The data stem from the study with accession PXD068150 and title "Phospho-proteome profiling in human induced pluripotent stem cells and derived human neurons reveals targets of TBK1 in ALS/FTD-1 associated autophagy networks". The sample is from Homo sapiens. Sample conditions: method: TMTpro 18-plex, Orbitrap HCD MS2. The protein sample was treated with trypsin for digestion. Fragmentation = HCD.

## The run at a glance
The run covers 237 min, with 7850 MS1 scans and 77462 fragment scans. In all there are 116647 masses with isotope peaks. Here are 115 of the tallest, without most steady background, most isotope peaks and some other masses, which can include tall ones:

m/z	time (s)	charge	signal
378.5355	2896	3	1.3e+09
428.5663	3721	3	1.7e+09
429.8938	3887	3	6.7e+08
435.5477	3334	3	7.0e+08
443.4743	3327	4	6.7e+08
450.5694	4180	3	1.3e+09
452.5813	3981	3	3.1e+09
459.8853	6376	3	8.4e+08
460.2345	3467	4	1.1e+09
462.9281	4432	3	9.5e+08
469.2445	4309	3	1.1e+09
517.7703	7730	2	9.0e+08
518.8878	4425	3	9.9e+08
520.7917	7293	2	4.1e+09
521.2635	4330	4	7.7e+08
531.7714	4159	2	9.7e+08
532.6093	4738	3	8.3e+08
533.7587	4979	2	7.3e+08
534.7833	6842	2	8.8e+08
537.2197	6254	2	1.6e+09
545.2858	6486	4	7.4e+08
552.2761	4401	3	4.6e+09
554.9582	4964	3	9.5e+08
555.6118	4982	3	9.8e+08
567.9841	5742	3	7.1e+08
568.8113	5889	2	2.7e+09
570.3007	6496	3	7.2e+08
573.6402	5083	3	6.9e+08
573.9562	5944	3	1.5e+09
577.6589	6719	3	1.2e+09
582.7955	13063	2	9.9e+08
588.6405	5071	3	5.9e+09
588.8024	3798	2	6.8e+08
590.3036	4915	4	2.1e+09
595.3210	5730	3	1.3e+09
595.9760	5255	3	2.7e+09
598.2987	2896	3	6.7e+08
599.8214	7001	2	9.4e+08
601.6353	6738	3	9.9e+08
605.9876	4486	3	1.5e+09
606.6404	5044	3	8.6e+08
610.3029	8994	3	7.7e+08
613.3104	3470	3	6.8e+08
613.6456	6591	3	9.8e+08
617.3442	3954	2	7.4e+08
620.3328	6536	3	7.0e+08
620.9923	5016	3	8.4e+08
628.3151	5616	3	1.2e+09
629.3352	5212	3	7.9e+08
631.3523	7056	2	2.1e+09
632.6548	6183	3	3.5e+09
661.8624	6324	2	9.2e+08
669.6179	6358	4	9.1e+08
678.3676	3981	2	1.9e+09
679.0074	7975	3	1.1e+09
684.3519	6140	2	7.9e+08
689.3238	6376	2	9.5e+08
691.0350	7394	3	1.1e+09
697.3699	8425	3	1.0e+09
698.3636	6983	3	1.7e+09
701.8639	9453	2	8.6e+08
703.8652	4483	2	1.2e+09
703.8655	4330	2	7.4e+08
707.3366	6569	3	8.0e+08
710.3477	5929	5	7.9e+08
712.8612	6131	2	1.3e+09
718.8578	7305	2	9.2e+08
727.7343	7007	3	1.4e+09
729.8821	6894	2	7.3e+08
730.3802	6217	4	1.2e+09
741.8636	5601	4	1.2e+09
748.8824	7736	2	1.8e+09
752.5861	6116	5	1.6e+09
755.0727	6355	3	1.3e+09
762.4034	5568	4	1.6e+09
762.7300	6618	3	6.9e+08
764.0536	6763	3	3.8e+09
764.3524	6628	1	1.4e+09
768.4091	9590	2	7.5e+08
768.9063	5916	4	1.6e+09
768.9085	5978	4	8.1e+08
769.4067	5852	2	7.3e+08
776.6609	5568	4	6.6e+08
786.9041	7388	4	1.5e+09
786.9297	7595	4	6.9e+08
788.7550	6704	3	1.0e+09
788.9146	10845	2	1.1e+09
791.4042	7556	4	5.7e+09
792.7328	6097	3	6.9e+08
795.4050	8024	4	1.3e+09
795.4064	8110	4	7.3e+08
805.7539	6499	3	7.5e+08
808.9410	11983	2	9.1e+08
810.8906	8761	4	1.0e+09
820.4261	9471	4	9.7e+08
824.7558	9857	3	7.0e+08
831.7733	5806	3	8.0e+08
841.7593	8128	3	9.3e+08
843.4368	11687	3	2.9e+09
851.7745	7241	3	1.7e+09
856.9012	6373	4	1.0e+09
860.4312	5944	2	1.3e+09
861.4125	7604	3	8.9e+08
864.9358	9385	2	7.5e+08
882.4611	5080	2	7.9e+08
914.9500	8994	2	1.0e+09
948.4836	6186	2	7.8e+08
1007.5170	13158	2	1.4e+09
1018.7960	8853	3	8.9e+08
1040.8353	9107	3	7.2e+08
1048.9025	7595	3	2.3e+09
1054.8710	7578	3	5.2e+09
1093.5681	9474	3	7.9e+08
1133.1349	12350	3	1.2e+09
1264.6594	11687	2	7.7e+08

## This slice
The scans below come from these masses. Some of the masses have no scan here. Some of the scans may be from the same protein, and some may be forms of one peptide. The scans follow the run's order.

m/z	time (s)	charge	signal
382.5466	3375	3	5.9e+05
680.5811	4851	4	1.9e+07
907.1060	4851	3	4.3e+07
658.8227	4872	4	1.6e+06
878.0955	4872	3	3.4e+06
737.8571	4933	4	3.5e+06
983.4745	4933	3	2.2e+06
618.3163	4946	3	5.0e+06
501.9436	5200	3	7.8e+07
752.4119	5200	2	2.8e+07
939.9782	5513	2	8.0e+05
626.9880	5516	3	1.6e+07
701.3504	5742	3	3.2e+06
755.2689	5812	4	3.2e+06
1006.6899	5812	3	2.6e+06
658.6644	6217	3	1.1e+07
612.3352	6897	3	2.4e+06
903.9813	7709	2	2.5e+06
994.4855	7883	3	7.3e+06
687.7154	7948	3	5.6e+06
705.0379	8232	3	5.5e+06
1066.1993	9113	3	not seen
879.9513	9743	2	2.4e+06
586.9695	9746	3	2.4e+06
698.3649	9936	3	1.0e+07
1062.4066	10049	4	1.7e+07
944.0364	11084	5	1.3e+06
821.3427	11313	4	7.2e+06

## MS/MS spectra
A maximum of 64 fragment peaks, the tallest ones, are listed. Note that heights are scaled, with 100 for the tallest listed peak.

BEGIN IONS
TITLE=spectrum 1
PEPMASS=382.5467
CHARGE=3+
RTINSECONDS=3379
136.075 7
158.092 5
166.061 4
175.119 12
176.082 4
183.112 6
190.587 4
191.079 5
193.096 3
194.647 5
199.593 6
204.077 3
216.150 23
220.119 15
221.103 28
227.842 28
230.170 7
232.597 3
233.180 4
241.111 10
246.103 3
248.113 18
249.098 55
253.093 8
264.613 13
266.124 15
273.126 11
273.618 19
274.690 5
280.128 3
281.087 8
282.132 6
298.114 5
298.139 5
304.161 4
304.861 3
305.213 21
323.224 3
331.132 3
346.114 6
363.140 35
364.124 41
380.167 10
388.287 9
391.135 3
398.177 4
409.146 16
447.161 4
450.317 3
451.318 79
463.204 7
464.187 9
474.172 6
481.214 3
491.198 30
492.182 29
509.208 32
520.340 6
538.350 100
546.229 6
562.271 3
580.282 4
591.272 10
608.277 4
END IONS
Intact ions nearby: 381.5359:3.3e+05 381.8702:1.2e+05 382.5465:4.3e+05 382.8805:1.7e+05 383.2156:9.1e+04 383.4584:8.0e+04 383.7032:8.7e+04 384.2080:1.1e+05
Interpretation: QHDQVSK[TMTpro] [very strong]
What each peak is: 191.079 b3++, 246.103 b4-H2O++, 248.113 b2-H2O+, 249.098 b2-NH3+, 253.093 int. HD, 266.124 b2+, 305.213 cleaved tag, 363.140 b3-H2O+, 364.124 b3-NH3+, 451.318 y1+, 481.214 a4+, 491.198 b4-H2O+, 492.182 b4-NH3+, 509.208 b4+, 520.340 y2-H2O+, 538.350 y2+, 580.282 a5+, 608.277 b5+

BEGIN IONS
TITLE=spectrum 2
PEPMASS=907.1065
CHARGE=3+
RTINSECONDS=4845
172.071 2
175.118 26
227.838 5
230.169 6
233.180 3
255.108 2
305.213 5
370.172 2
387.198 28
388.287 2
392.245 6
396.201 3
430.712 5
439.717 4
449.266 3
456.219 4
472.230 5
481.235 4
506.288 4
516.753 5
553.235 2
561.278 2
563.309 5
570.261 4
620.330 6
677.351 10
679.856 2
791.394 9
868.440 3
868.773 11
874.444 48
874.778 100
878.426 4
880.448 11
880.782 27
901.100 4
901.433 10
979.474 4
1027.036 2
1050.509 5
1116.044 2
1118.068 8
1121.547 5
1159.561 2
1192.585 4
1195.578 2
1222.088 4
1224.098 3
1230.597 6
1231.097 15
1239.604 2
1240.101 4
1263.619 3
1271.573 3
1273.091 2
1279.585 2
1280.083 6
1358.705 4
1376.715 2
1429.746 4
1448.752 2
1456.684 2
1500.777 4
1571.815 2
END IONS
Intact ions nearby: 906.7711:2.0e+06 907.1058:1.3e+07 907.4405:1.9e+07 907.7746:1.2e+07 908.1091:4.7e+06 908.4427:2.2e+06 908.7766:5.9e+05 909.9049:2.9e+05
Interpretation: [TMTpro]-SGGGGGNSTAAAAGGNQK[TMTpro]NS[Phospho]PDR [very strong]
What each peak is: 172.071 int. GN, 175.118 y1+, 305.213 cleaved tag, 370.172 y3-NH3+, 387.198 y3+, 392.245 b1+, 449.266 b2+, 456.219 y4-H3PO4+, 506.288 b3+, 563.309 b4+, 570.261 y5-H3PO4+, 620.330 b5+, 677.351 b6+, 679.856 y10-H3PO4++, 791.394 b7+, 874.444 precursor-H3PO4+++, 874.778 precursor-H3PO4+++ 13C, 878.426 b8+, 901.100 precursor-H2O+++, 901.433 precursor-NH3+++, 979.474 b9+, 1050.509 b10+, 1118.068 b20-H3PO4++, 1121.547 b11+, 1192.585 b12+, 1224.098 b22-H3PO4++, 1263.619 b13+, 1273.091 b22++, 1358.705 y10-H3PO4+, 1429.746 y11-H3PO4+, 1456.684 y10+, 1500.777 y12-H3PO4+, 1571.815 y13-H3PO4+

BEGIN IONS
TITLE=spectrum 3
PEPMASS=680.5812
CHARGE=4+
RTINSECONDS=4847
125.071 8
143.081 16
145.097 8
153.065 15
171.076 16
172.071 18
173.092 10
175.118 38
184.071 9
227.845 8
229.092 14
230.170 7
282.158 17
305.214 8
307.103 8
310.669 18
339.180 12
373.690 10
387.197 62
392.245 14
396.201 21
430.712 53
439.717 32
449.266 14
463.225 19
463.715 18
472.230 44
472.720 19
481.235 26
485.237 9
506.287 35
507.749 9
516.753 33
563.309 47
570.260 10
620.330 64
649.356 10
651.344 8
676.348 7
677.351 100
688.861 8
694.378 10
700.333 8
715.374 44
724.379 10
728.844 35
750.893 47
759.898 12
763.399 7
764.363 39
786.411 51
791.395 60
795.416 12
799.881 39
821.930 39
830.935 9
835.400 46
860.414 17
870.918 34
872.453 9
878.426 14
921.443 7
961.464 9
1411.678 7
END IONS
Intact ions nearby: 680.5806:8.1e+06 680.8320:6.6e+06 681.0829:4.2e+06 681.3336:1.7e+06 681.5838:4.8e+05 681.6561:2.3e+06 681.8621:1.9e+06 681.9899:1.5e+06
Same neutral mass as scan 2, in a different charge state and at about the same time. The peaks in common include scan 2's b3+, b4+, b5+, b6+, b7+, b8+, y1+ and y3+.
Interpretation: [TMTpro]-SGGGGGNSTAAAAGGNQK[TMTpro]NS[Phospho]PDR [very strong]
What each peak is: 143.081 int. AA, 145.097 int. TA-CO, 172.071 int. GN, 173.092 int. TA, 175.118 y1+, 229.092 int. GGN, 305.214 cleaved tag, 387.197 y3+, 392.245 b1+, 449.266 b2+, 506.287 b3+, 563.309 b4+, 570.260 y5-H3PO4+, 620.330 b5+, 649.356 a6+, 651.344 y9-H3PO4++, 677.351 b6+, 700.333 y9++, 715.374 y11-H3PO4++, 728.844 y10++, 750.893 y12-H3PO4++, 763.399 a7+, 764.363 y11++, 786.411 y13-H3PO4++, 791.395 b7+, 799.881 y12++, 821.930 y14-H3PO4++, 835.400 y13++, 860.414 b8-H2O+, 870.918 y14++, 872.453 y15-H3PO4++, 878.426 b8+, 921.443 y15++, 961.464 b9-H2O+

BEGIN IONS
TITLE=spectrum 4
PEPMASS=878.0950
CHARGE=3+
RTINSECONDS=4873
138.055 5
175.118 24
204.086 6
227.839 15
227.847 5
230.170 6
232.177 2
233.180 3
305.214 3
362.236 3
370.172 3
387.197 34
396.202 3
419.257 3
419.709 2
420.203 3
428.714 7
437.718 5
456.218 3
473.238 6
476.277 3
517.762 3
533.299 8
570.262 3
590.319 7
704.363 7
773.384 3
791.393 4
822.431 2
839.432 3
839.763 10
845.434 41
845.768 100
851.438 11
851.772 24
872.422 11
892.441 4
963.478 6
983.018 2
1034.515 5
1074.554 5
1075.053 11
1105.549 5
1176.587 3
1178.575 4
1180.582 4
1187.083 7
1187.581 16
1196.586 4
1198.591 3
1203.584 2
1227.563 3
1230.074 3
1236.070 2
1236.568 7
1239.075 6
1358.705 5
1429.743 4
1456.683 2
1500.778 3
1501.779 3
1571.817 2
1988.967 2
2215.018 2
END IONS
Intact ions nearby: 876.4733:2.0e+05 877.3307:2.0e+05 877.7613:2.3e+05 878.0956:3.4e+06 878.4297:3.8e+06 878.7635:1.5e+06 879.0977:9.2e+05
Against scan 3, this peptide measures about 87.03 Da lighter. The peaks in common include that scan's y1+ and y3+. Shifted by that mass: that scan's b2+ to 362.236 (b1+ here), b3+ to 419.257 (b2+ here), b4+ to 476.277 (b3+ here), b5+ to 533.299 (b4+ here), b6+ to 590.319 (b5+ here).
Interpretation: [TMTpro]-GGGGGNSTAAAAGGNQK[TMTpro]NS[Phospho]PDR [very strong]
What each peak is: 175.118 y1+, 305.214 cleaved tag, 362.236 b1+, 370.172 y3-NH3+, 387.197 y3+, 419.257 b2+, 456.218 y4-H3PO4+, 476.277 b3+, 533.299 b4+, 570.262 y5-H3PO4+, 590.319 b5+, 704.363 b6+, 773.384 b7-H2O+, 791.393 b7+, 845.434 precursor-H3PO4+++, 845.768 precursor-H3PO4+++ 13C, 872.422 precursor-NH3+++, 892.441 b8+, 963.478 b9+, 983.018 b17++, 1034.515 b10+, 1074.554 b19-H3PO4++, 1075.053 b19-H3PO4++ 13C, 1105.549 b11+, 1176.587 b12+, 1180.582 b21-H3PO4++, 1358.705 y10-H3PO4+, 1429.743 y11-H3PO4+, 1456.683 y10+, 1500.778 y12-H3PO4+, 1501.779 y12-H3PO4+ 13C, 1571.817 y13-H3PO4+

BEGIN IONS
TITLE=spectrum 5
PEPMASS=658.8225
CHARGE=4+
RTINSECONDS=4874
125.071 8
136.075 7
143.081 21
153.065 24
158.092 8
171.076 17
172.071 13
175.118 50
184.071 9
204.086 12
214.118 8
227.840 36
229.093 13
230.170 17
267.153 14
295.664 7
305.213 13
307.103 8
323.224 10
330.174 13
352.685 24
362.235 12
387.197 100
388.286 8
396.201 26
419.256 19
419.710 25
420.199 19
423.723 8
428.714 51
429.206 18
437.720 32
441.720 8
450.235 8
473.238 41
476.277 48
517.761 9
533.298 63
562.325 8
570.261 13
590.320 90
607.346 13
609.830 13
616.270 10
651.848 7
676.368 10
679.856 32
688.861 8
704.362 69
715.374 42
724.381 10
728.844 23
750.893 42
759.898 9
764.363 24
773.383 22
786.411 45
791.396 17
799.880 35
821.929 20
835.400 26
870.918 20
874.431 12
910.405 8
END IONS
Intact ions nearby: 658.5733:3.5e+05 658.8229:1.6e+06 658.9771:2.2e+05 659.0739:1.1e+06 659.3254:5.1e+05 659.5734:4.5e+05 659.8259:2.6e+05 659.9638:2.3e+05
The same neutral mass as scan 4, in a different charge state and at about the same time. The peaks in common include scan 4's b2+, b3+, b4+, b5+, b6+, b7+, y1+ and y3+.
Interpretation: [TMTpro]-GGGGGNSTAAAAGGNQK[TMTpro]NS[Phospho]PDR [very strong]
What each peak is: 143.081 int. AA, 158.092 y1-NH3+, 172.071 int. GN, 175.118 y1+, 214.118 int. AAA, 229.093 int. GGN, 305.213 cleaved tag, 362.235 b1+, 387.197 y3+, 419.256 b2+, 476.277 b3+, 533.298 b4+, 562.325 a5+, 570.261 y5-H3PO4+, 590.320 b5+, 676.368 a6+, 679.856 y10-H3PO4++, 704.362 b6+, 715.374 y11-H3PO4++, 728.844 y10++, 750.893 y12-H3PO4++, 764.363 y11++, 773.383 b7-H2O+, 786.411 y13-H3PO4++, 791.396 b7+, 799.880 y12++, 821.929 y14-H3PO4++, 835.400 y13++, 870.918 y14++, 874.431 b8-H2O+

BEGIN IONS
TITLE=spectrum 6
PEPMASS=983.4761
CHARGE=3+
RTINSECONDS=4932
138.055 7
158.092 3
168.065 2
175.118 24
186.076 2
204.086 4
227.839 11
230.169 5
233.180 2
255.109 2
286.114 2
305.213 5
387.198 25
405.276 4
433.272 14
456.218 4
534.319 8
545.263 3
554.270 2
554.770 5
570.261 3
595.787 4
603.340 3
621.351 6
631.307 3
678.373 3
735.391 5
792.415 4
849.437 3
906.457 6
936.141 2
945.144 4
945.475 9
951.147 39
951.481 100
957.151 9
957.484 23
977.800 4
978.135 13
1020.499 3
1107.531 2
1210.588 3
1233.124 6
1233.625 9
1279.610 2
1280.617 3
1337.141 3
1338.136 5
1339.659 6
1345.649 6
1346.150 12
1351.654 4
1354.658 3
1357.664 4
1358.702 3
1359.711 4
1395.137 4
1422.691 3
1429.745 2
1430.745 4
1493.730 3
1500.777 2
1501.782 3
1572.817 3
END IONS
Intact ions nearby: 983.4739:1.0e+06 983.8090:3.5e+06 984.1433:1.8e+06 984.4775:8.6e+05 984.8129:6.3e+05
Against scan 2, the neutral mass is about 229.11 Da heavier. Recurring here: that scan's y1+ and y3+. Moved by the same mass: that scan's b1+ to 621.351 (b3+ here), b2+ to 678.373 (b4+ here), b3+ to 735.391 (b5+ here), b4+ to 792.415 (b6+ here), b5+ to 849.437 (b7+ here).
Interpretation: [TMTpro]-QTSGGGGGNSTAAAAGGNQK[TMTpro]NS[Phospho]PDR [very strong]
What each peak is: 158.092 y1-NH3+, 175.118 y1+, 286.114 int. GGGN, 305.213 cleaved tag, 387.198 y3+, 405.276 a1+, 433.272 b1+, 456.218 y4-H3PO4+, 534.319 b2+, 570.261 y5-H3PO4+, 603.340 b3-H2O+, 621.351 b3+, 678.373 b4+, 735.391 b5+, 792.415 b6+, 849.437 b7+, 906.457 b8+, 977.800 precursor-NH3+++, 1020.499 b9+, 1107.531 b10+, 1210.588 y7-H2O+, 1279.610 b12+, 1280.617 b12+ 13C, 1358.702 y10-H3PO4+, 1359.711 y10-H3PO4+ 13C, 1429.745 y11-H3PO4+, 1430.745 y11-H3PO4+ 13C, 1500.777 y12-H3PO4+, 1501.782 y12-H3PO4+ 13C

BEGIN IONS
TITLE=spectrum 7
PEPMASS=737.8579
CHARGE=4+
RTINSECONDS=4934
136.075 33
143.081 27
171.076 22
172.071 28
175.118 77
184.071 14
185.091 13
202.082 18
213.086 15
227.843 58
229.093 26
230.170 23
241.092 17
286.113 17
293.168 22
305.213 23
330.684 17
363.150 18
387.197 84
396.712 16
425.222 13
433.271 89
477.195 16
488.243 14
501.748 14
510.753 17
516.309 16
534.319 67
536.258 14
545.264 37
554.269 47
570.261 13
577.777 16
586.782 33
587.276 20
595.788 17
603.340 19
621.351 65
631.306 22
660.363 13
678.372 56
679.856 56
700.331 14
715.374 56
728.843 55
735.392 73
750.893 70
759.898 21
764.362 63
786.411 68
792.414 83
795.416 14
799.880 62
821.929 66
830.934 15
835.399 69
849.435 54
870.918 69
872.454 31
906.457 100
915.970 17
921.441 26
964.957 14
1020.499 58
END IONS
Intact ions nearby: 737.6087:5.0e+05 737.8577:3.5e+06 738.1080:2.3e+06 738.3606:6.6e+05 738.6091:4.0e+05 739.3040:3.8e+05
The same neutral mass as scan 6, in a different charge state and at about the same time. Recurring here: scan 6's b4+, b5+, b6+, b7+, b8+, b9+, y1+ and y3+.
Interpretation: [TMTpro]-QTSGGGGGNSTAAAAGGNQK[TMTpro]NS[Phospho]PDR [very strong]
What each peak is: 143.081 int. AA, 172.071 int. GN, 175.118 y1+, 184.071 int. NS-H2O, 185.091 int. PD-CO, 202.082 int. NS, 213.086 int. PD, 229.093 int. GGN, 286.113 int. GGGN, 305.213 cleaved tag, 387.197 y3+, 433.271 b1+, 516.309 b2-H2O+, 534.319 b2+, 570.261 y5-H3PO4+, 603.340 b3-H2O+, 621.351 b3+, 660.363 b4-H2O+, 678.372 b4+, 679.856 y10-H3PO4++, 700.331 y9++, 715.374 y11-H3PO4++, 728.843 y10++, 735.392 b5+, 750.893 y12-H3PO4++, 764.362 y11++, 786.411 y13-H3PO4++, 792.414 b6+, 799.880 y12++, 821.929 y14-H3PO4++, 835.399 y13++, 849.435 b7+, 870.918 y14++, 872.454 y15-H3PO4++, 906.457 b8+, 915.970 y16-H3PO4++, 921.441 y15++, 964.957 y16++, 1020.499 b9+

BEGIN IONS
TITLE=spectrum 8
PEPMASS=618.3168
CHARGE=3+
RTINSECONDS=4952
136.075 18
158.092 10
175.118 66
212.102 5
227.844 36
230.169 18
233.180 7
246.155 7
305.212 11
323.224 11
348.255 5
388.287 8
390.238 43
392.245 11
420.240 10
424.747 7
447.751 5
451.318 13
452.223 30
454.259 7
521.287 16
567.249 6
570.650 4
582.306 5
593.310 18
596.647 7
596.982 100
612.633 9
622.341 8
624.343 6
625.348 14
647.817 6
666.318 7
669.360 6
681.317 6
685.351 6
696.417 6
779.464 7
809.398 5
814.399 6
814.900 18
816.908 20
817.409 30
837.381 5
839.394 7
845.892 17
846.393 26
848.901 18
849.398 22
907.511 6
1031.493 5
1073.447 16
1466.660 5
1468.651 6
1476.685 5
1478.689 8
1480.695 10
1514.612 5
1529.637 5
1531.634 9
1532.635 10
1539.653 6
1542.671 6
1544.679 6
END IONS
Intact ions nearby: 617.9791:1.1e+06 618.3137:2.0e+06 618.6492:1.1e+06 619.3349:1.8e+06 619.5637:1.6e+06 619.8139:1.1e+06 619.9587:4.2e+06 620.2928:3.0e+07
Interpretation: [TMTpro]-DM[Oxidation]TGK[TMTpro]EDNYR [very strong]
What each peak is: 136.075 imm(Y), 158.092 y1-NH3+, 175.118 y1+, 305.212 cleaved tag, 392.245 a1+, 420.240 b1+, 452.223 y3+, 567.249 y4+, 593.310 y7++, 596.982 precursor-CH4SO+++, 612.633 precursor-NH3+++

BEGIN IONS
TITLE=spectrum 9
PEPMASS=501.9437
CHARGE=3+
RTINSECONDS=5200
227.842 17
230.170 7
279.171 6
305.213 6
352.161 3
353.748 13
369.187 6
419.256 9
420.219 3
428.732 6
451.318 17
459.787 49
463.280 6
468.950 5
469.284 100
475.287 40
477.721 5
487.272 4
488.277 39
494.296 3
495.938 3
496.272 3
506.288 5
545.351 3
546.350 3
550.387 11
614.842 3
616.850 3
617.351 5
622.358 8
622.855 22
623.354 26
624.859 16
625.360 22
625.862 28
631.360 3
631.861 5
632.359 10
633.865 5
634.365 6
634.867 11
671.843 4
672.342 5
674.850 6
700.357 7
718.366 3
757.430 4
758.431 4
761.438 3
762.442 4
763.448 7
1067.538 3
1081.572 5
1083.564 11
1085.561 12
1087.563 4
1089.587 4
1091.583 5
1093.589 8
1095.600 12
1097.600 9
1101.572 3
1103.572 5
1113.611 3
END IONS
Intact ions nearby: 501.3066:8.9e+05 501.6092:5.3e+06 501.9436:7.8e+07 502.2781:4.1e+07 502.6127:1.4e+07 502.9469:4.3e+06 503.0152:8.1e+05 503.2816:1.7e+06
Interpretation: [TMTpro]-NS[Phospho]PDRVK[TMTpro] [very strong]
What each peak is: 305.213 cleaved tag, 353.748 y3++, 369.187 int. PDR, 419.256 b1+, 428.732 b5-H3PO4++, 451.318 y1+, 459.787 y5++, 469.284 precursor-H3PO4+++, 477.721 b5++, 488.277 b2-H3PO4+, 494.296 y6-H3PO4++, 495.938 precursor-H2O+++, 496.272 precursor-NH3+++, 550.387 y2+, 700.357 b4-H3PO4+, 1085.561 y6+

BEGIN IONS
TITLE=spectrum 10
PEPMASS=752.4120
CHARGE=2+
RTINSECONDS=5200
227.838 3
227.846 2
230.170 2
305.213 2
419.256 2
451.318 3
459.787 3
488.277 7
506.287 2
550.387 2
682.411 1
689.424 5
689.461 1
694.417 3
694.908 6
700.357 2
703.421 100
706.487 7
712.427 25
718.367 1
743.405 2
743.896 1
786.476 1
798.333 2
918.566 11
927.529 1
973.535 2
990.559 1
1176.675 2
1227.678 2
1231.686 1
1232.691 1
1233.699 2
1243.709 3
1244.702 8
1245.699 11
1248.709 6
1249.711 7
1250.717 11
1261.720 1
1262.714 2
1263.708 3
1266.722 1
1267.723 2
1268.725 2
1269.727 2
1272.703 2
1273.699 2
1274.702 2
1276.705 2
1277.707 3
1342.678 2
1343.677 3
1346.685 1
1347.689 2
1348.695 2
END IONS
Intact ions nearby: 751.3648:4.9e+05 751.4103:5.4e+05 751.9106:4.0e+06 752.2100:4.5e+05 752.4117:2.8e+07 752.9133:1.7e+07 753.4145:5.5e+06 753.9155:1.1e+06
The same neutral mass as scan 9, at another charge and at about the same time. Recurring here: that scan's b1+, y1+, y2+ and y5++.
Interpretation: [TMTpro]-NS[Phospho]PDRVK[TMTpro] [very strong]
What each peak is: 305.213 cleaved tag, 419.256 b1+, 451.318 y1+, 459.787 y5++, 488.277 b2-H3PO4+, 550.387 y2+, 689.461 y3-NH3+, 700.357 b4-H3PO4+, 703.421 precursor-H3PO4++, 706.487 y3+, 743.405 precursor-H2O++, 743.896 precursor-NH3++, 798.333 b4+, 918.566 y5+

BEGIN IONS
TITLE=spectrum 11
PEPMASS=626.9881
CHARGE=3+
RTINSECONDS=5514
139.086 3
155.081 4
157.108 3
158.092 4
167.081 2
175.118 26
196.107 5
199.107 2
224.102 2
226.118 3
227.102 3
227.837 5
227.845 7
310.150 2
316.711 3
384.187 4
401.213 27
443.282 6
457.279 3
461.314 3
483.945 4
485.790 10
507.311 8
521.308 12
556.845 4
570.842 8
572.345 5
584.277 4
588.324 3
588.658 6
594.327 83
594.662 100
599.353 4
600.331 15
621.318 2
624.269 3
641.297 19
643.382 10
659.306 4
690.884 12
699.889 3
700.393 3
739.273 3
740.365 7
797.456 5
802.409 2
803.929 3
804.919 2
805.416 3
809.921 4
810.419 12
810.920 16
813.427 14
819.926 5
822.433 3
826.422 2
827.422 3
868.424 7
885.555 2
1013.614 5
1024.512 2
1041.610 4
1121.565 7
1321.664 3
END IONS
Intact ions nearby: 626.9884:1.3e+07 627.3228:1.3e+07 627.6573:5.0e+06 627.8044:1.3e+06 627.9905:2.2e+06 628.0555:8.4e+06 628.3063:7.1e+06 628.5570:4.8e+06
Interpretation: [TMTpro]-RQAPGVGAVGGGS[Phospho]PER [very strong]
What each peak is: 155.081 int. PG, 157.108 y1-H2O+, 158.092 y1-NH3+, 175.118 y1+, 199.107 int. PE-CO, 226.118 int. APG, 227.102 int. PE, 384.187 y3-NH3+, 401.213 y3+, 457.279 b6++, 461.314 b1+, 485.790 b7++, 521.308 b8++, 570.842 b9++, 572.345 b2-NH3+, 584.277 y6-H3PO4+, 594.327 precursor-H3PO4+++, 594.662 precursor-H3PO4+++ 13C, 599.353 b10++, 641.297 y7-H3PO4+, 643.382 b3-NH3+, 690.884 b13-H3PO4++, 739.273 y7+, 740.365 y8-H3PO4+, 797.456 b5-NH3+, 803.929 b15-H3PO4++, 868.424 y10-H3PO4+, 1013.614 a8+, 1024.512 y12-H3PO4+, 1041.610 b8+, 1121.565 y13-H3PO4+

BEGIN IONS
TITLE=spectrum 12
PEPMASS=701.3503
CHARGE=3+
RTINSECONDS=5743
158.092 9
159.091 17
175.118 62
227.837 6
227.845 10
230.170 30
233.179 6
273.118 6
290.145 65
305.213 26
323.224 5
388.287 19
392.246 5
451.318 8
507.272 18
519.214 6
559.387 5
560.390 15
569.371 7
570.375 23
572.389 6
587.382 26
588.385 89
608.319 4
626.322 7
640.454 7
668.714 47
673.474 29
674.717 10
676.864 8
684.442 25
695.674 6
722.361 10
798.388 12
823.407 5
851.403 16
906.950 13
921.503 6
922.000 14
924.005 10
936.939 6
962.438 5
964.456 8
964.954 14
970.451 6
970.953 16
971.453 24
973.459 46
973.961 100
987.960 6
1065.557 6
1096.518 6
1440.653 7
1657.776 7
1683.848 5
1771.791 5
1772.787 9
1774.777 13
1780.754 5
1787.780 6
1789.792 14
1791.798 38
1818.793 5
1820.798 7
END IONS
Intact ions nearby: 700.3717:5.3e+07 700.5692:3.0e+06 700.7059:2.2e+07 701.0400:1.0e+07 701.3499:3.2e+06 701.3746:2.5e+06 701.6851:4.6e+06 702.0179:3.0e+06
Interpretation: [TMTpro]-SDTNEWNK[TMTpro]NDDR [very strong]
What each peak is: 158.092 y1-NH3+, 159.091 imm(W), 175.118 y1+, 273.118 y2-NH3+, 290.145 y2+, 305.213 cleaved tag, 392.246 b1+, 507.272 b2+, 519.214 y4+, 608.319 b3+, 626.322 y7++, 695.674 precursor-NH3+++, 722.361 b4+, 798.388 y10++, 823.407 a5+, 851.403 b5+, 906.950 b10++, 964.456 b11++, 964.954 b11++ 13C, 1065.557 y6+

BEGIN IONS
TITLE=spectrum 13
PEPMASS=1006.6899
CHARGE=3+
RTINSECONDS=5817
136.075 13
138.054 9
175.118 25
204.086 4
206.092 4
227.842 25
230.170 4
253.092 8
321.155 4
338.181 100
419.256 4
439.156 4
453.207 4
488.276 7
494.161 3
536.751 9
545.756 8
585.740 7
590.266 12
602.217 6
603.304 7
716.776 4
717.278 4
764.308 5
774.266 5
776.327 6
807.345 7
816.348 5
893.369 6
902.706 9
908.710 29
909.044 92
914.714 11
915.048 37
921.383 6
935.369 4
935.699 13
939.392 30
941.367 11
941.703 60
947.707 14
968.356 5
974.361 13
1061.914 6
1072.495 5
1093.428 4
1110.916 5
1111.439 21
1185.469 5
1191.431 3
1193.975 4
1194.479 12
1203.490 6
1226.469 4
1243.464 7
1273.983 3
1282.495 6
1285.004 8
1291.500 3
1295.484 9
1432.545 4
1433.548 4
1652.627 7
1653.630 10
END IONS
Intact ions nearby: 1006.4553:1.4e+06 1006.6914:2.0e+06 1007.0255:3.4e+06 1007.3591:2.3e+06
Interpretation: [TMTpro]-NS[Phospho]DRS[Phospho]EDGYHS[Phospho]DGDYGEHDYR [strong]
What each peak is: 136.075 imm(Y), 175.118 y1+, 321.155 y2-NH3+, 338.181 y2+, 419.256 b1+, 439.156 int. GEHD, 453.207 y3+, 488.276 b2-H3PO4+, 585.740 b7-H3PO4++, 590.266 y4+, 603.304 b3-H3PO4+, 716.776 y12-H3PO4++, 717.278 y12-H3PO4++ 13C, 764.308 b10-H3PO4++, 776.327 y6+, 921.383 y7-H2O+, 939.392 y7+, 1093.428 y9-H2O+, 1111.439 y9+, 1226.469 y10+, 1295.484 y11-H3PO4+, 1432.545 y12-H3PO4+, 1433.548 y12-H3PO4+ 13C, 1652.627 y14-H3PO4+, 1653.630 y14-H3PO4+ 13C

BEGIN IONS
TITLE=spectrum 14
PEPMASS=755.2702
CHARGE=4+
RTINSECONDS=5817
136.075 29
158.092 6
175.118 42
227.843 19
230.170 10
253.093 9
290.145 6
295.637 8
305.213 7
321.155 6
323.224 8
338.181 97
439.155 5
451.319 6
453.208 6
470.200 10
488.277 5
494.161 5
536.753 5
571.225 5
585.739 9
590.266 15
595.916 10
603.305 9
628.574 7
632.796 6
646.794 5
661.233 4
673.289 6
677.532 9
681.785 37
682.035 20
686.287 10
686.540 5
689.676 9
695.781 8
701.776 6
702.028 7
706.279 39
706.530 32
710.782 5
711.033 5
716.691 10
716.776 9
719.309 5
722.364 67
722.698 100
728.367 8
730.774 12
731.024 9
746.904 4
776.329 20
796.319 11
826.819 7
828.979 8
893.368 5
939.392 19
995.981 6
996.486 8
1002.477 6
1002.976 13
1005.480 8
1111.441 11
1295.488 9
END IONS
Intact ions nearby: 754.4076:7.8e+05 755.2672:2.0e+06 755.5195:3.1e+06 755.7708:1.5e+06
The same neutral mass as scan 13, in a different charge state and at about the same time. The peaks in common include that scan's y1+, y2+, y3+, y4+, y6+, y7+ and y9+.
Interpretation: [TMTpro]-NS[Phospho]DRS[Phospho]EDGYHS[Phospho]DGDYGEHDYR [very strong]
What each peak is: 136.075 imm(Y), 158.092 y1-NH3+, 175.118 y1+, 295.637 y4++, 305.213 cleaved tag, 321.155 y2-NH3+, 338.181 y2+, 439.155 int. GEHD, 453.208 y3+, 470.200 y7++, 488.277 b2-H3PO4+, 585.739 b7-H3PO4++, 590.266 y4+, 603.305 b3-H3PO4+, 673.289 a3+, 695.781 b9-H3PO4++, 716.776 y12-H3PO4++, 719.309 y5+, 730.774 precursor-H3PO4++++, 731.024 precursor-H3PO4++++ 13C, 776.329 y6+, 826.819 y14-H3PO4++, 939.392 y7+, 1111.441 y9+, 1295.488 y11-H3PO4+

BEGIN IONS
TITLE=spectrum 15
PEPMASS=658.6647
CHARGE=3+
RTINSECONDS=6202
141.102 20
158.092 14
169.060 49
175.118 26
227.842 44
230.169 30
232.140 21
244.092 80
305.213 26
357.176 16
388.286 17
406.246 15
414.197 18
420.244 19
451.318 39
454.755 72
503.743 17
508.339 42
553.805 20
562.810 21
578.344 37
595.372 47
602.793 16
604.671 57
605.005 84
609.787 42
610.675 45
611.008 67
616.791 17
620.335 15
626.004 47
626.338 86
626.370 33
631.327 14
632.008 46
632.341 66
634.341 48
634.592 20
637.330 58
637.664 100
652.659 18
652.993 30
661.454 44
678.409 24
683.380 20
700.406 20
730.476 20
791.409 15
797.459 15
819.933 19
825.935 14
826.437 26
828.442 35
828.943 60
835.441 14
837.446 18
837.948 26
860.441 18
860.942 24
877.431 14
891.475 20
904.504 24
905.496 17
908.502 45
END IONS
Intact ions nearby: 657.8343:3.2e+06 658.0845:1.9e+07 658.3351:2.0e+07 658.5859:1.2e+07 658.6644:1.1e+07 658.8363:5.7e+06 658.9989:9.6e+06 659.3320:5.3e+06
Interpretation: [Acetyl]-SGGLGLRRS[Phospho]PEM[Oxidation]SGK[TMTpro] [very strong]
What each peak is: 169.060 b2-H2O+, 244.092 b3+, 305.213 cleaved tag, 357.176 b4+, 414.197 b5+, 420.244 b8++, 451.318 y1+, 454.755 b9-H3PO4++, 503.743 b9++, 508.339 y2+, 578.344 y3-NH3+, 595.372 y3+, 616.791 b11++, 626.004 precursor-H3PO4+++, 626.338 precursor-H3PO4+++ 13C, 637.330 precursor-CH4SO+++, 637.664 precursor-CH4SO+++ 13C, 652.659 precursor-H2O+++, 652.993 precursor-NH3+++, 678.409 y4-CH4SO+, 683.380 b7+, 904.504 y6-CH4SO+, 908.502 b9-H3PO4+

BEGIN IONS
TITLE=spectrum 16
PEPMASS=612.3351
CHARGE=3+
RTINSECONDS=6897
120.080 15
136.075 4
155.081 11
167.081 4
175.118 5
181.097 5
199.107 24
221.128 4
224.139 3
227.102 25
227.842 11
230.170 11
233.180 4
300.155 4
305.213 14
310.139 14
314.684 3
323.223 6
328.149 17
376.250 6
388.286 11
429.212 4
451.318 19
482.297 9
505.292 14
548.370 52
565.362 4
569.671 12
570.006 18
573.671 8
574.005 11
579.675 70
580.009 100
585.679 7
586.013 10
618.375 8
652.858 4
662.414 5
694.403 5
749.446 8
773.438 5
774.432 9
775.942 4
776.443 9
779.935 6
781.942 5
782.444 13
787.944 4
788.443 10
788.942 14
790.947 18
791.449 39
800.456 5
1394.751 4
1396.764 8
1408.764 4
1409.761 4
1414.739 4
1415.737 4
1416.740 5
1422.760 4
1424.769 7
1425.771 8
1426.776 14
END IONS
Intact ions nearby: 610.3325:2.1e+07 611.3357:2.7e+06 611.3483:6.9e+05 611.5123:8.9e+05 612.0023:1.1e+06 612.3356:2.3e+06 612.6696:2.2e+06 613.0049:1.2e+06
Interpretation: [TMTpro]-AEISS[Phospho]IRENK[TMTpro] [weak]; or [TMTpro]-AEIS[Phospho]SIRENK[TMTpro] [very weak]
These differ only in where the modification sits.
What each peak is, assuming the first: 305.213 cleaved tag, 376.250 b1+, 451.318 y1+, 482.297 y5++, 505.292 b2+, 565.362 y2+, 579.675 precursor-H3PO4+++, 580.009 precursor-H3PO4+++ 13C, 618.375 b3+, 694.403 y3+, 774.432 b5-H3PO4+

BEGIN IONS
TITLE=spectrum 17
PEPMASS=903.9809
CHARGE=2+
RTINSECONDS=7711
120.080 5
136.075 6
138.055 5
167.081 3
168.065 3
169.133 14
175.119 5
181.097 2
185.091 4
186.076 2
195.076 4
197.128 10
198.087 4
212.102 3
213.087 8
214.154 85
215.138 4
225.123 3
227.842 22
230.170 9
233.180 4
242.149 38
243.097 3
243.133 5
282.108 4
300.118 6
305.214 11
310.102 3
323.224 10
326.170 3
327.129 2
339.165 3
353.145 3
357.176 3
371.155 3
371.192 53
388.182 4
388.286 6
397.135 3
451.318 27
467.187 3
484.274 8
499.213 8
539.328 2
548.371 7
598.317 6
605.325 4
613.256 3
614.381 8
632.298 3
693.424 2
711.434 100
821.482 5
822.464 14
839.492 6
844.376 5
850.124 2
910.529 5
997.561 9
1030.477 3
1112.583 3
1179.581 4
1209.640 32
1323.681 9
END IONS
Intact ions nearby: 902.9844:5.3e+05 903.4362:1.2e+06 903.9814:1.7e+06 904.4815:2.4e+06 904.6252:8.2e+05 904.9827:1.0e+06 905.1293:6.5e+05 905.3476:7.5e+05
Interpretation: no confident match

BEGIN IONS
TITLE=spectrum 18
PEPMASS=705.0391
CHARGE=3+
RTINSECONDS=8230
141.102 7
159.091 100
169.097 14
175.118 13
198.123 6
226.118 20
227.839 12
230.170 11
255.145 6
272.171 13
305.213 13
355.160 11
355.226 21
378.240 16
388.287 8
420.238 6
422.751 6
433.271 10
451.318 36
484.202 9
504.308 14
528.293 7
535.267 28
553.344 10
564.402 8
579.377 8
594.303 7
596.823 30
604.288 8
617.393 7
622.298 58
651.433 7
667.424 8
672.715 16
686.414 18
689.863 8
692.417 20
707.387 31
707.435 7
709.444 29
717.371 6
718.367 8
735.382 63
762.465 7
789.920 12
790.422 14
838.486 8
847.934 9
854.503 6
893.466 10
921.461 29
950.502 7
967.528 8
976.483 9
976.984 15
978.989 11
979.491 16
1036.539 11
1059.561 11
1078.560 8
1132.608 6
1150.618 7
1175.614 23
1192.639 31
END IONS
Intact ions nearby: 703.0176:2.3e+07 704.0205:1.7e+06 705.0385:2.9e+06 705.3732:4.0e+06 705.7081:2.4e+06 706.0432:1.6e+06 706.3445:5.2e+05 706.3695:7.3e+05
Interpretation: [TMTpro]-DDSIWPQEEPAIRPR [very strong]
What each peak is: 141.102 int. PA-CO, 159.091 imm(W), 169.097 int. PA, 175.118 y1+, 198.123 int. PQ-CO, 226.118 int. PQ, 255.145 y2-NH3+, 272.171 y2+, 305.213 cleaved tag, 355.160 int. PQE, 355.226 y6++, 420.238 b1+, 484.202 int. PQEE, 535.267 b2+, 594.303 a3+, 596.823 y10++, 604.288 b3-H2O+, 622.298 b3+, 689.863 y11++, 692.417 y6-NH3+, 707.387 a4+, 709.444 y6+, 717.371 b4-H2O+, 735.382 b4+, 789.920 y13++, 790.422 y13++ 13C, 838.486 y7+, 893.466 a5+, 921.461 b5+, 950.502 y8-NH3+, 967.528 y8+, 1078.560 y9-NH3+, 1175.614 y10-NH3+, 1192.639 y10+

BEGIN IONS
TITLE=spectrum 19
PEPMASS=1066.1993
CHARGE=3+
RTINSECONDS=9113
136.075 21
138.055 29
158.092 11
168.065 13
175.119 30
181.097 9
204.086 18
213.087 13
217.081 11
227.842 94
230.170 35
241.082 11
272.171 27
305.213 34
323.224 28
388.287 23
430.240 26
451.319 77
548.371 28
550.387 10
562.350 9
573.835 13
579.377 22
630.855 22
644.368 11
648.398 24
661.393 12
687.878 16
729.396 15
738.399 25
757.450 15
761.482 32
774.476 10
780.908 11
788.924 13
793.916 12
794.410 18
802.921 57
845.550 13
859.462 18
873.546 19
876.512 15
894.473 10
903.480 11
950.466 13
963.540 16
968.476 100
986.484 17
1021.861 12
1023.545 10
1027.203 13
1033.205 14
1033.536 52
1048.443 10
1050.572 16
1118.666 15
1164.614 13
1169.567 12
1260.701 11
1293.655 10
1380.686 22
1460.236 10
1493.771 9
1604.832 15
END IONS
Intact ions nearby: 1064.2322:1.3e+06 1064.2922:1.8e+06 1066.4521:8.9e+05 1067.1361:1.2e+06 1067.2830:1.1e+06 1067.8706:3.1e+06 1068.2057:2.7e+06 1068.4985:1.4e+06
Interpretation: [TMTpro]-RAELVC[Carbamidomethyl]LNNTEISENSSDLS[Phospho]QK[TMTpro] isolated at M+1 [very strong]
What each peak is: 217.081 int. SE, 305.213 cleaved tag, 451.319 y1+, 562.350 y2-NH3+, 573.835 b7++, 579.377 y2+, 630.855 b8++, 644.368 b3-NH3+, 648.398 y3-H3PO4+, 661.393 b3+, 687.878 b9++, 729.396 b10-H2O++, 738.399 b10++, 757.450 b4-NH3+, 761.482 y4-H3PO4+, 774.476 b4+, 793.916 b11-H2O++, 794.410 b11-NH3++, 802.921 b11++, 845.550 a5+, 859.462 y4+, 873.546 b5+, 876.512 y5-H3PO4+, 894.473 b13-NH3++, 963.540 y6-H3PO4+, 1033.205 precursor-H3PO4+++, 1033.536 precursor-H3PO4+++ 13C, 1050.572 y7-H3PO4+, 1164.614 y8-H3PO4+, 1260.701 b8+, 1293.655 y9-H3PO4+, 1380.686 y10-H3PO4+, 1493.771 y11-H3PO4+, 1604.832 b11+

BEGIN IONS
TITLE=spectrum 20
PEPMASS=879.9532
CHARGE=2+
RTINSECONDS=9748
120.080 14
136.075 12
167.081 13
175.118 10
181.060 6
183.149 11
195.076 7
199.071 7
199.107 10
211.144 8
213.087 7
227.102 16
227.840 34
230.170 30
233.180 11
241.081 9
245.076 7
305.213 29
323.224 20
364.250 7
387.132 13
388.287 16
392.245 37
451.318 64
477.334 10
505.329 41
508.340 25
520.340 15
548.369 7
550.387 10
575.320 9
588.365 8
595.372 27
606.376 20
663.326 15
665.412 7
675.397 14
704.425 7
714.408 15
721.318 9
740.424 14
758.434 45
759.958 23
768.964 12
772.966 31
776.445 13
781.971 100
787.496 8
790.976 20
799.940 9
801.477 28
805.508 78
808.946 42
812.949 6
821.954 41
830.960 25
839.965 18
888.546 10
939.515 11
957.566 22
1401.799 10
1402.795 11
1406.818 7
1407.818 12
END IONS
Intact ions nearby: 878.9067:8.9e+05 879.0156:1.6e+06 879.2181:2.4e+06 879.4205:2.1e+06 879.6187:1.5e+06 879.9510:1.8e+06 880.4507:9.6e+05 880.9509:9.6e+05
Interpretation: [TMTpro]-SITS[Phospho]T[Phospho]PLSGK[TMTpro] [very strong]
What each peak is: 305.213 cleaved tag, 364.250 a1+, 392.245 b1+, 451.318 y1+, 477.334 a2+, 505.329 b2+, 508.340 y2+, 588.365 b3-H2O+, 595.372 y3+, 606.376 b3+, 675.397 b4-H3PO4+, 787.496 y5-H2O+, 805.508 y5+, 830.960 precursor-H3PO4++, 888.546 y6-H3PO4+

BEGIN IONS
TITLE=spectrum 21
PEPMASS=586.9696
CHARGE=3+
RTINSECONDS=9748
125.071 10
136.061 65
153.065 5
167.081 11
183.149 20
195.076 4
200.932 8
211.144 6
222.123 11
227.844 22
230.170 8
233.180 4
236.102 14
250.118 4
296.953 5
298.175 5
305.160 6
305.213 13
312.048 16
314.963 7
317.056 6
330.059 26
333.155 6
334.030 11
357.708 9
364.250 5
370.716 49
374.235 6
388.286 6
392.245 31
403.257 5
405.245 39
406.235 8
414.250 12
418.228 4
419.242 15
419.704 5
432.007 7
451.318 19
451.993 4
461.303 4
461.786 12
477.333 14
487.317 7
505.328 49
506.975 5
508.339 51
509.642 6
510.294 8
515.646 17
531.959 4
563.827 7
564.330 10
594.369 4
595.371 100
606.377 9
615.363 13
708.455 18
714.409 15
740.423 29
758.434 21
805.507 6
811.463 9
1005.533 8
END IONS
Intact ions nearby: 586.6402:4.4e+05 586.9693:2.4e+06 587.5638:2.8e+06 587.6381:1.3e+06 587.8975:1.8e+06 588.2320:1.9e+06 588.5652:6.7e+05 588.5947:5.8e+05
Same neutral mass as scan 20, in a different charge state and at about the same time. Recurring here: scan 20's b1+, b2+, b3+, y1+, y2+, y3+ and y5+.
Interpretation: [TMTpro]-SITS[Phospho]T[Phospho]PLSGK[TMTpro] [strong]
What each peak is: 298.175 int. PLS, 305.213 cleaved tag, 364.250 a1+, 392.245 b1+, 403.257 y5++, 451.318 y1+, 477.333 a2+, 487.317 b2-H2O+, 505.328 b2+, 508.339 y2+, 595.371 y3+, 606.377 b3+, 708.455 y4+, 805.507 y5+

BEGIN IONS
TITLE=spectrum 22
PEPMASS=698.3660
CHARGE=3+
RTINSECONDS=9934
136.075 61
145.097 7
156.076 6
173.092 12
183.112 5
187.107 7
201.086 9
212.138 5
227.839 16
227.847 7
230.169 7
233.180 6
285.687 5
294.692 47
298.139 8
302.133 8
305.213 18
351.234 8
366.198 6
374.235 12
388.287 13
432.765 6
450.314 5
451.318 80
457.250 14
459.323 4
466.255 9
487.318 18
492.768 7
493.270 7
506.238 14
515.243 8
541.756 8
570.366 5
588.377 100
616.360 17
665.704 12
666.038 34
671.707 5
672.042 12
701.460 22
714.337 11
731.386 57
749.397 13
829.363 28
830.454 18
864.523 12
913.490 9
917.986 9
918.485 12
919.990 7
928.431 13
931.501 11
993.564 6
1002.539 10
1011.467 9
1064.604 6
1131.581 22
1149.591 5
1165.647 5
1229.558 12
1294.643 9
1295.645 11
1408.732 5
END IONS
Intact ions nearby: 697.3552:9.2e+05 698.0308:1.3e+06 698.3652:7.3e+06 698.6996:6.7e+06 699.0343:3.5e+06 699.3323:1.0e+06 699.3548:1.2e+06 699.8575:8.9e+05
Interpretation: [TMTpro]-S[Phospho]LEDVTAEYIHK[TMTpro] [very strong]
What each peak is: 136.075 imm(Y), 145.097 int. TA-CO, 173.092 int. TA, 201.086 int. AE, 294.692 y2++, 302.133 int. TAE, 305.213 cleaved tag, 351.234 y3++, 432.765 y4++, 451.318 y1+, 487.318 b2-H3PO4+, 570.366 y2-H2O+, 588.377 y2+, 616.360 b3-H3PO4+, 665.704 precursor-H3PO4+++, 701.460 y3+, 714.337 b3+, 731.386 b4-H3PO4+, 829.363 b4+, 830.454 b5-H3PO4+, 864.523 y4+, 928.431 b5+, 931.501 b6-H3PO4+, 993.564 y5+, 1002.539 b7-H3PO4+, 1011.467 b6-H2O+, 1064.604 y6+, 1131.581 b8-H3PO4+, 1165.647 y7+, 1229.558 b8+, 1294.643 b9-H3PO4+, 1295.645 b9-H3PO4+ 13C

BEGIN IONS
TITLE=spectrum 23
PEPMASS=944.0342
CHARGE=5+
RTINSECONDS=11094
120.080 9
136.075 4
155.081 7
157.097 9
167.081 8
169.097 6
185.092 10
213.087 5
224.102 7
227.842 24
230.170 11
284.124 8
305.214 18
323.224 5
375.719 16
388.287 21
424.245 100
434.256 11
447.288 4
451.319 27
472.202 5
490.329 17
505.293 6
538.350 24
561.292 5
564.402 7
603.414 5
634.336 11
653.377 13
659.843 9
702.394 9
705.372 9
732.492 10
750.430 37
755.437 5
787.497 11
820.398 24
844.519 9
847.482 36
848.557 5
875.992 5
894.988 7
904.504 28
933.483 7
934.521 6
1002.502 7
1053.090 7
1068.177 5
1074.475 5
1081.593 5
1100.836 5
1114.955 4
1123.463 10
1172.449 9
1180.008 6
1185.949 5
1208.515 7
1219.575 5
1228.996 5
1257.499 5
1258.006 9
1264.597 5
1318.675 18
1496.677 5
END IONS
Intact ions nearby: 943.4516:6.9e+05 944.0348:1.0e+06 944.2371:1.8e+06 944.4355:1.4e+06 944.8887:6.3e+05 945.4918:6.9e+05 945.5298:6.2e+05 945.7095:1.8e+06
Interpretation: [TMTpro]-EAEADLS[Phospho]FDS[Phospho]YHS[Phospho]TQTDLGPSLGK[TMTpro]PGETSPPDSK[TMTpro] [very weak]; or [TMTpro]-EAEADLS[Phospho]FDSY[Phospho]HS[Phospho]TQTDLGPSLGK[TMTpro]PGETSPPDSK[TMTpro] [very weak]; or [TMTpro]-EAEADLS[Phospho]FDS[Phospho]Y[Phospho]HSTQTDLGPSLGK[TMTpro]PGETSPPDSK[TMTpro] [very weak]; or [TMTpro]-EAEADLS[Phospho]FDS[Phospho]YHST[Phospho]QTDLGPSLGK[TMTpro]PGETSPPDSK[TMTpro] [very weak]
These differ only in where the modification sits.
What each peak is, assuming the first: 120.080 imm(F), 136.075 imm(Y), 155.081 int. GP, 157.097 int. PS-CO, 167.081 int. PS-H2O, 185.092 int. PS, 213.087 int. PD, 284.124 int. PGE, 305.214 cleaved tag, 375.719 y4++, 424.245 y5++, 434.256 b1+, 451.319 y1+, 472.202 int. PGETS, 490.329 int. GK[TMTpro], 505.293 b2+, 538.350 y2+, 603.414 int. LGK[TMTpro], 634.336 b3+, 653.377 y3+, 659.843 y10++, 702.394 y15+++, 705.372 b4+, 750.430 y4+, 787.497 int. PSLGK[TMTpro], 820.398 b5+, 847.482 y5+, 875.992 y11++, 904.504 y12++, 933.483 b6+, 934.521 y6+, 1002.502 b7-H3PO4+, 1053.090 y15++, 1081.593 y16++, 1172.449 b17-H3PO4++, 1228.996 b18-H3PO4++, 1257.499 b19-H3PO4++, 1258.006 b19-H3PO4++ 13C, 1264.597 b9-H3PO4+, 1318.675 y10+

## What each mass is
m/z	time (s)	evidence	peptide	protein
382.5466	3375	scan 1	QHDQVSK[TMTpro]	RAI14
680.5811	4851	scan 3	[TMTpro]-SGGGGGNSTAAAAGGNQK[TMTpro]NS[Phospho]PDR	SOX2
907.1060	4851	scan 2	[TMTpro]-SGGGGGNSTAAAAGGNQK[TMTpro]NS[Phospho]PDR	SOX2
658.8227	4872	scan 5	[TMTpro]-GGGGGNSTAAAAGGNQK[TMTpro]NS[Phospho]PDR	SOX2
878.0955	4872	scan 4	[TMTpro]-GGGGGNSTAAAAGGNQK[TMTpro]NS[Phospho]PDR	SOX2
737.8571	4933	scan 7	[TMTpro]-QTSGGGGGNSTAAAAGGNQK[TMTpro]NS[Phospho]PDR	SOX2
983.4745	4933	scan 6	[TMTpro]-QTSGGGGGNSTAAAAGGNQK[TMTpro]NS[Phospho]PDR	SOX2
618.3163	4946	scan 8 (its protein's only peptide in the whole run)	[TMTpro]-DM[Oxidation]TGK[TMTpro]EDNYR	COPG1 (rests on one peptide)
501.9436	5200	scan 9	[TMTpro]-NS[Phospho]PDRVK[TMTpro]	SOX2
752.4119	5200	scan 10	[TMTpro]-NS[Phospho]PDRVK[TMTpro]	SOX2
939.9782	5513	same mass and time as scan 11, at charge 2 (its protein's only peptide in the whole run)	[TMTpro]-RQAPGVGAVGGGS[Phospho]PER	OTUD5 (rests on one peptide)
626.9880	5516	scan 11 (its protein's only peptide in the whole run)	[TMTpro]-RQAPGVGAVGGGS[Phospho]PER	OTUD5 (rests on one peptide)
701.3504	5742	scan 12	[TMTpro]-SDTNEWNK[TMTpro]NDDR	RAI14
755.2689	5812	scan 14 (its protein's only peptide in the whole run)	[TMTpro]-NS[Phospho]DRS[Phospho]EDGYHS[Phospho]DGDYGEHDYR	RBM5 (rests on one peptide)
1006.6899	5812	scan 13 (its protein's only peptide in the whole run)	[TMTpro]-NS[Phospho]DRS[Phospho]EDGYHS[Phospho]DGDYGEHDYR	RBM5 (rests on one peptide)
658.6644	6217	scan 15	[Acetyl]-SGGLGLRRS[Phospho]PEM[Oxidation]SGK[TMTpro]	RAPGEF1
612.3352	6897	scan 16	[TMTpro]-AEISS[Phospho]IRENK[TMTpro] (site uncertain)	RAI14
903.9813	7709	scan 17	unassigned	-
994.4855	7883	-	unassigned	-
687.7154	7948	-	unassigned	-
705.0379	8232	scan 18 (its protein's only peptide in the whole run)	[TMTpro]-DDSIWPQEEPAIRPR	CRIPTO (or a close relative) (rests on one peptide)
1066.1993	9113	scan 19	[TMTpro]-RAELVC[Carbamidomethyl]LNNTEISENSSDLS[Phospho]QK[TMTpro] isolated at M+1	RAI14
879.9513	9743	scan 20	[TMTpro]-SITS[Phospho]T[Phospho]PLSGK[TMTpro]	RAI14
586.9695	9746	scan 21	[TMTpro]-SITS[Phospho]T[Phospho]PLSGK[TMTpro]	RAI14
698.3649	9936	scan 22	[TMTpro]-S[Phospho]LEDVTAEYIHK[TMTpro]	RAI14
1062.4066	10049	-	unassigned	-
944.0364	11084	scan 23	[TMTpro]-EAEADLS[Phospho]FDS[Phospho]YHS[Phospho]TQTDLGPSLGK[TMTpro]PGETSPPDSK[TMTpro] (only a guess)	RAI14, if the peptide is right
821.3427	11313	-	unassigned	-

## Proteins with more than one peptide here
- Scans 1, 12, 16, 19, 20, 21 and 22: 6 peptides of Ankycorbin (RAI14, Q9P0K7). These scans cover residues 11-22, 255-261, 293-302, 314-323, 463-484 and 667-678 of its 980 residues. Scan 23 may belong here too.
- Scans 2, 3, 4, 5, 6, 7, 9 and 10: 4 peptides of Transcription factor SOX-2 (SOX2, P48431). These scans cover residues 16-42 of its 317 residues.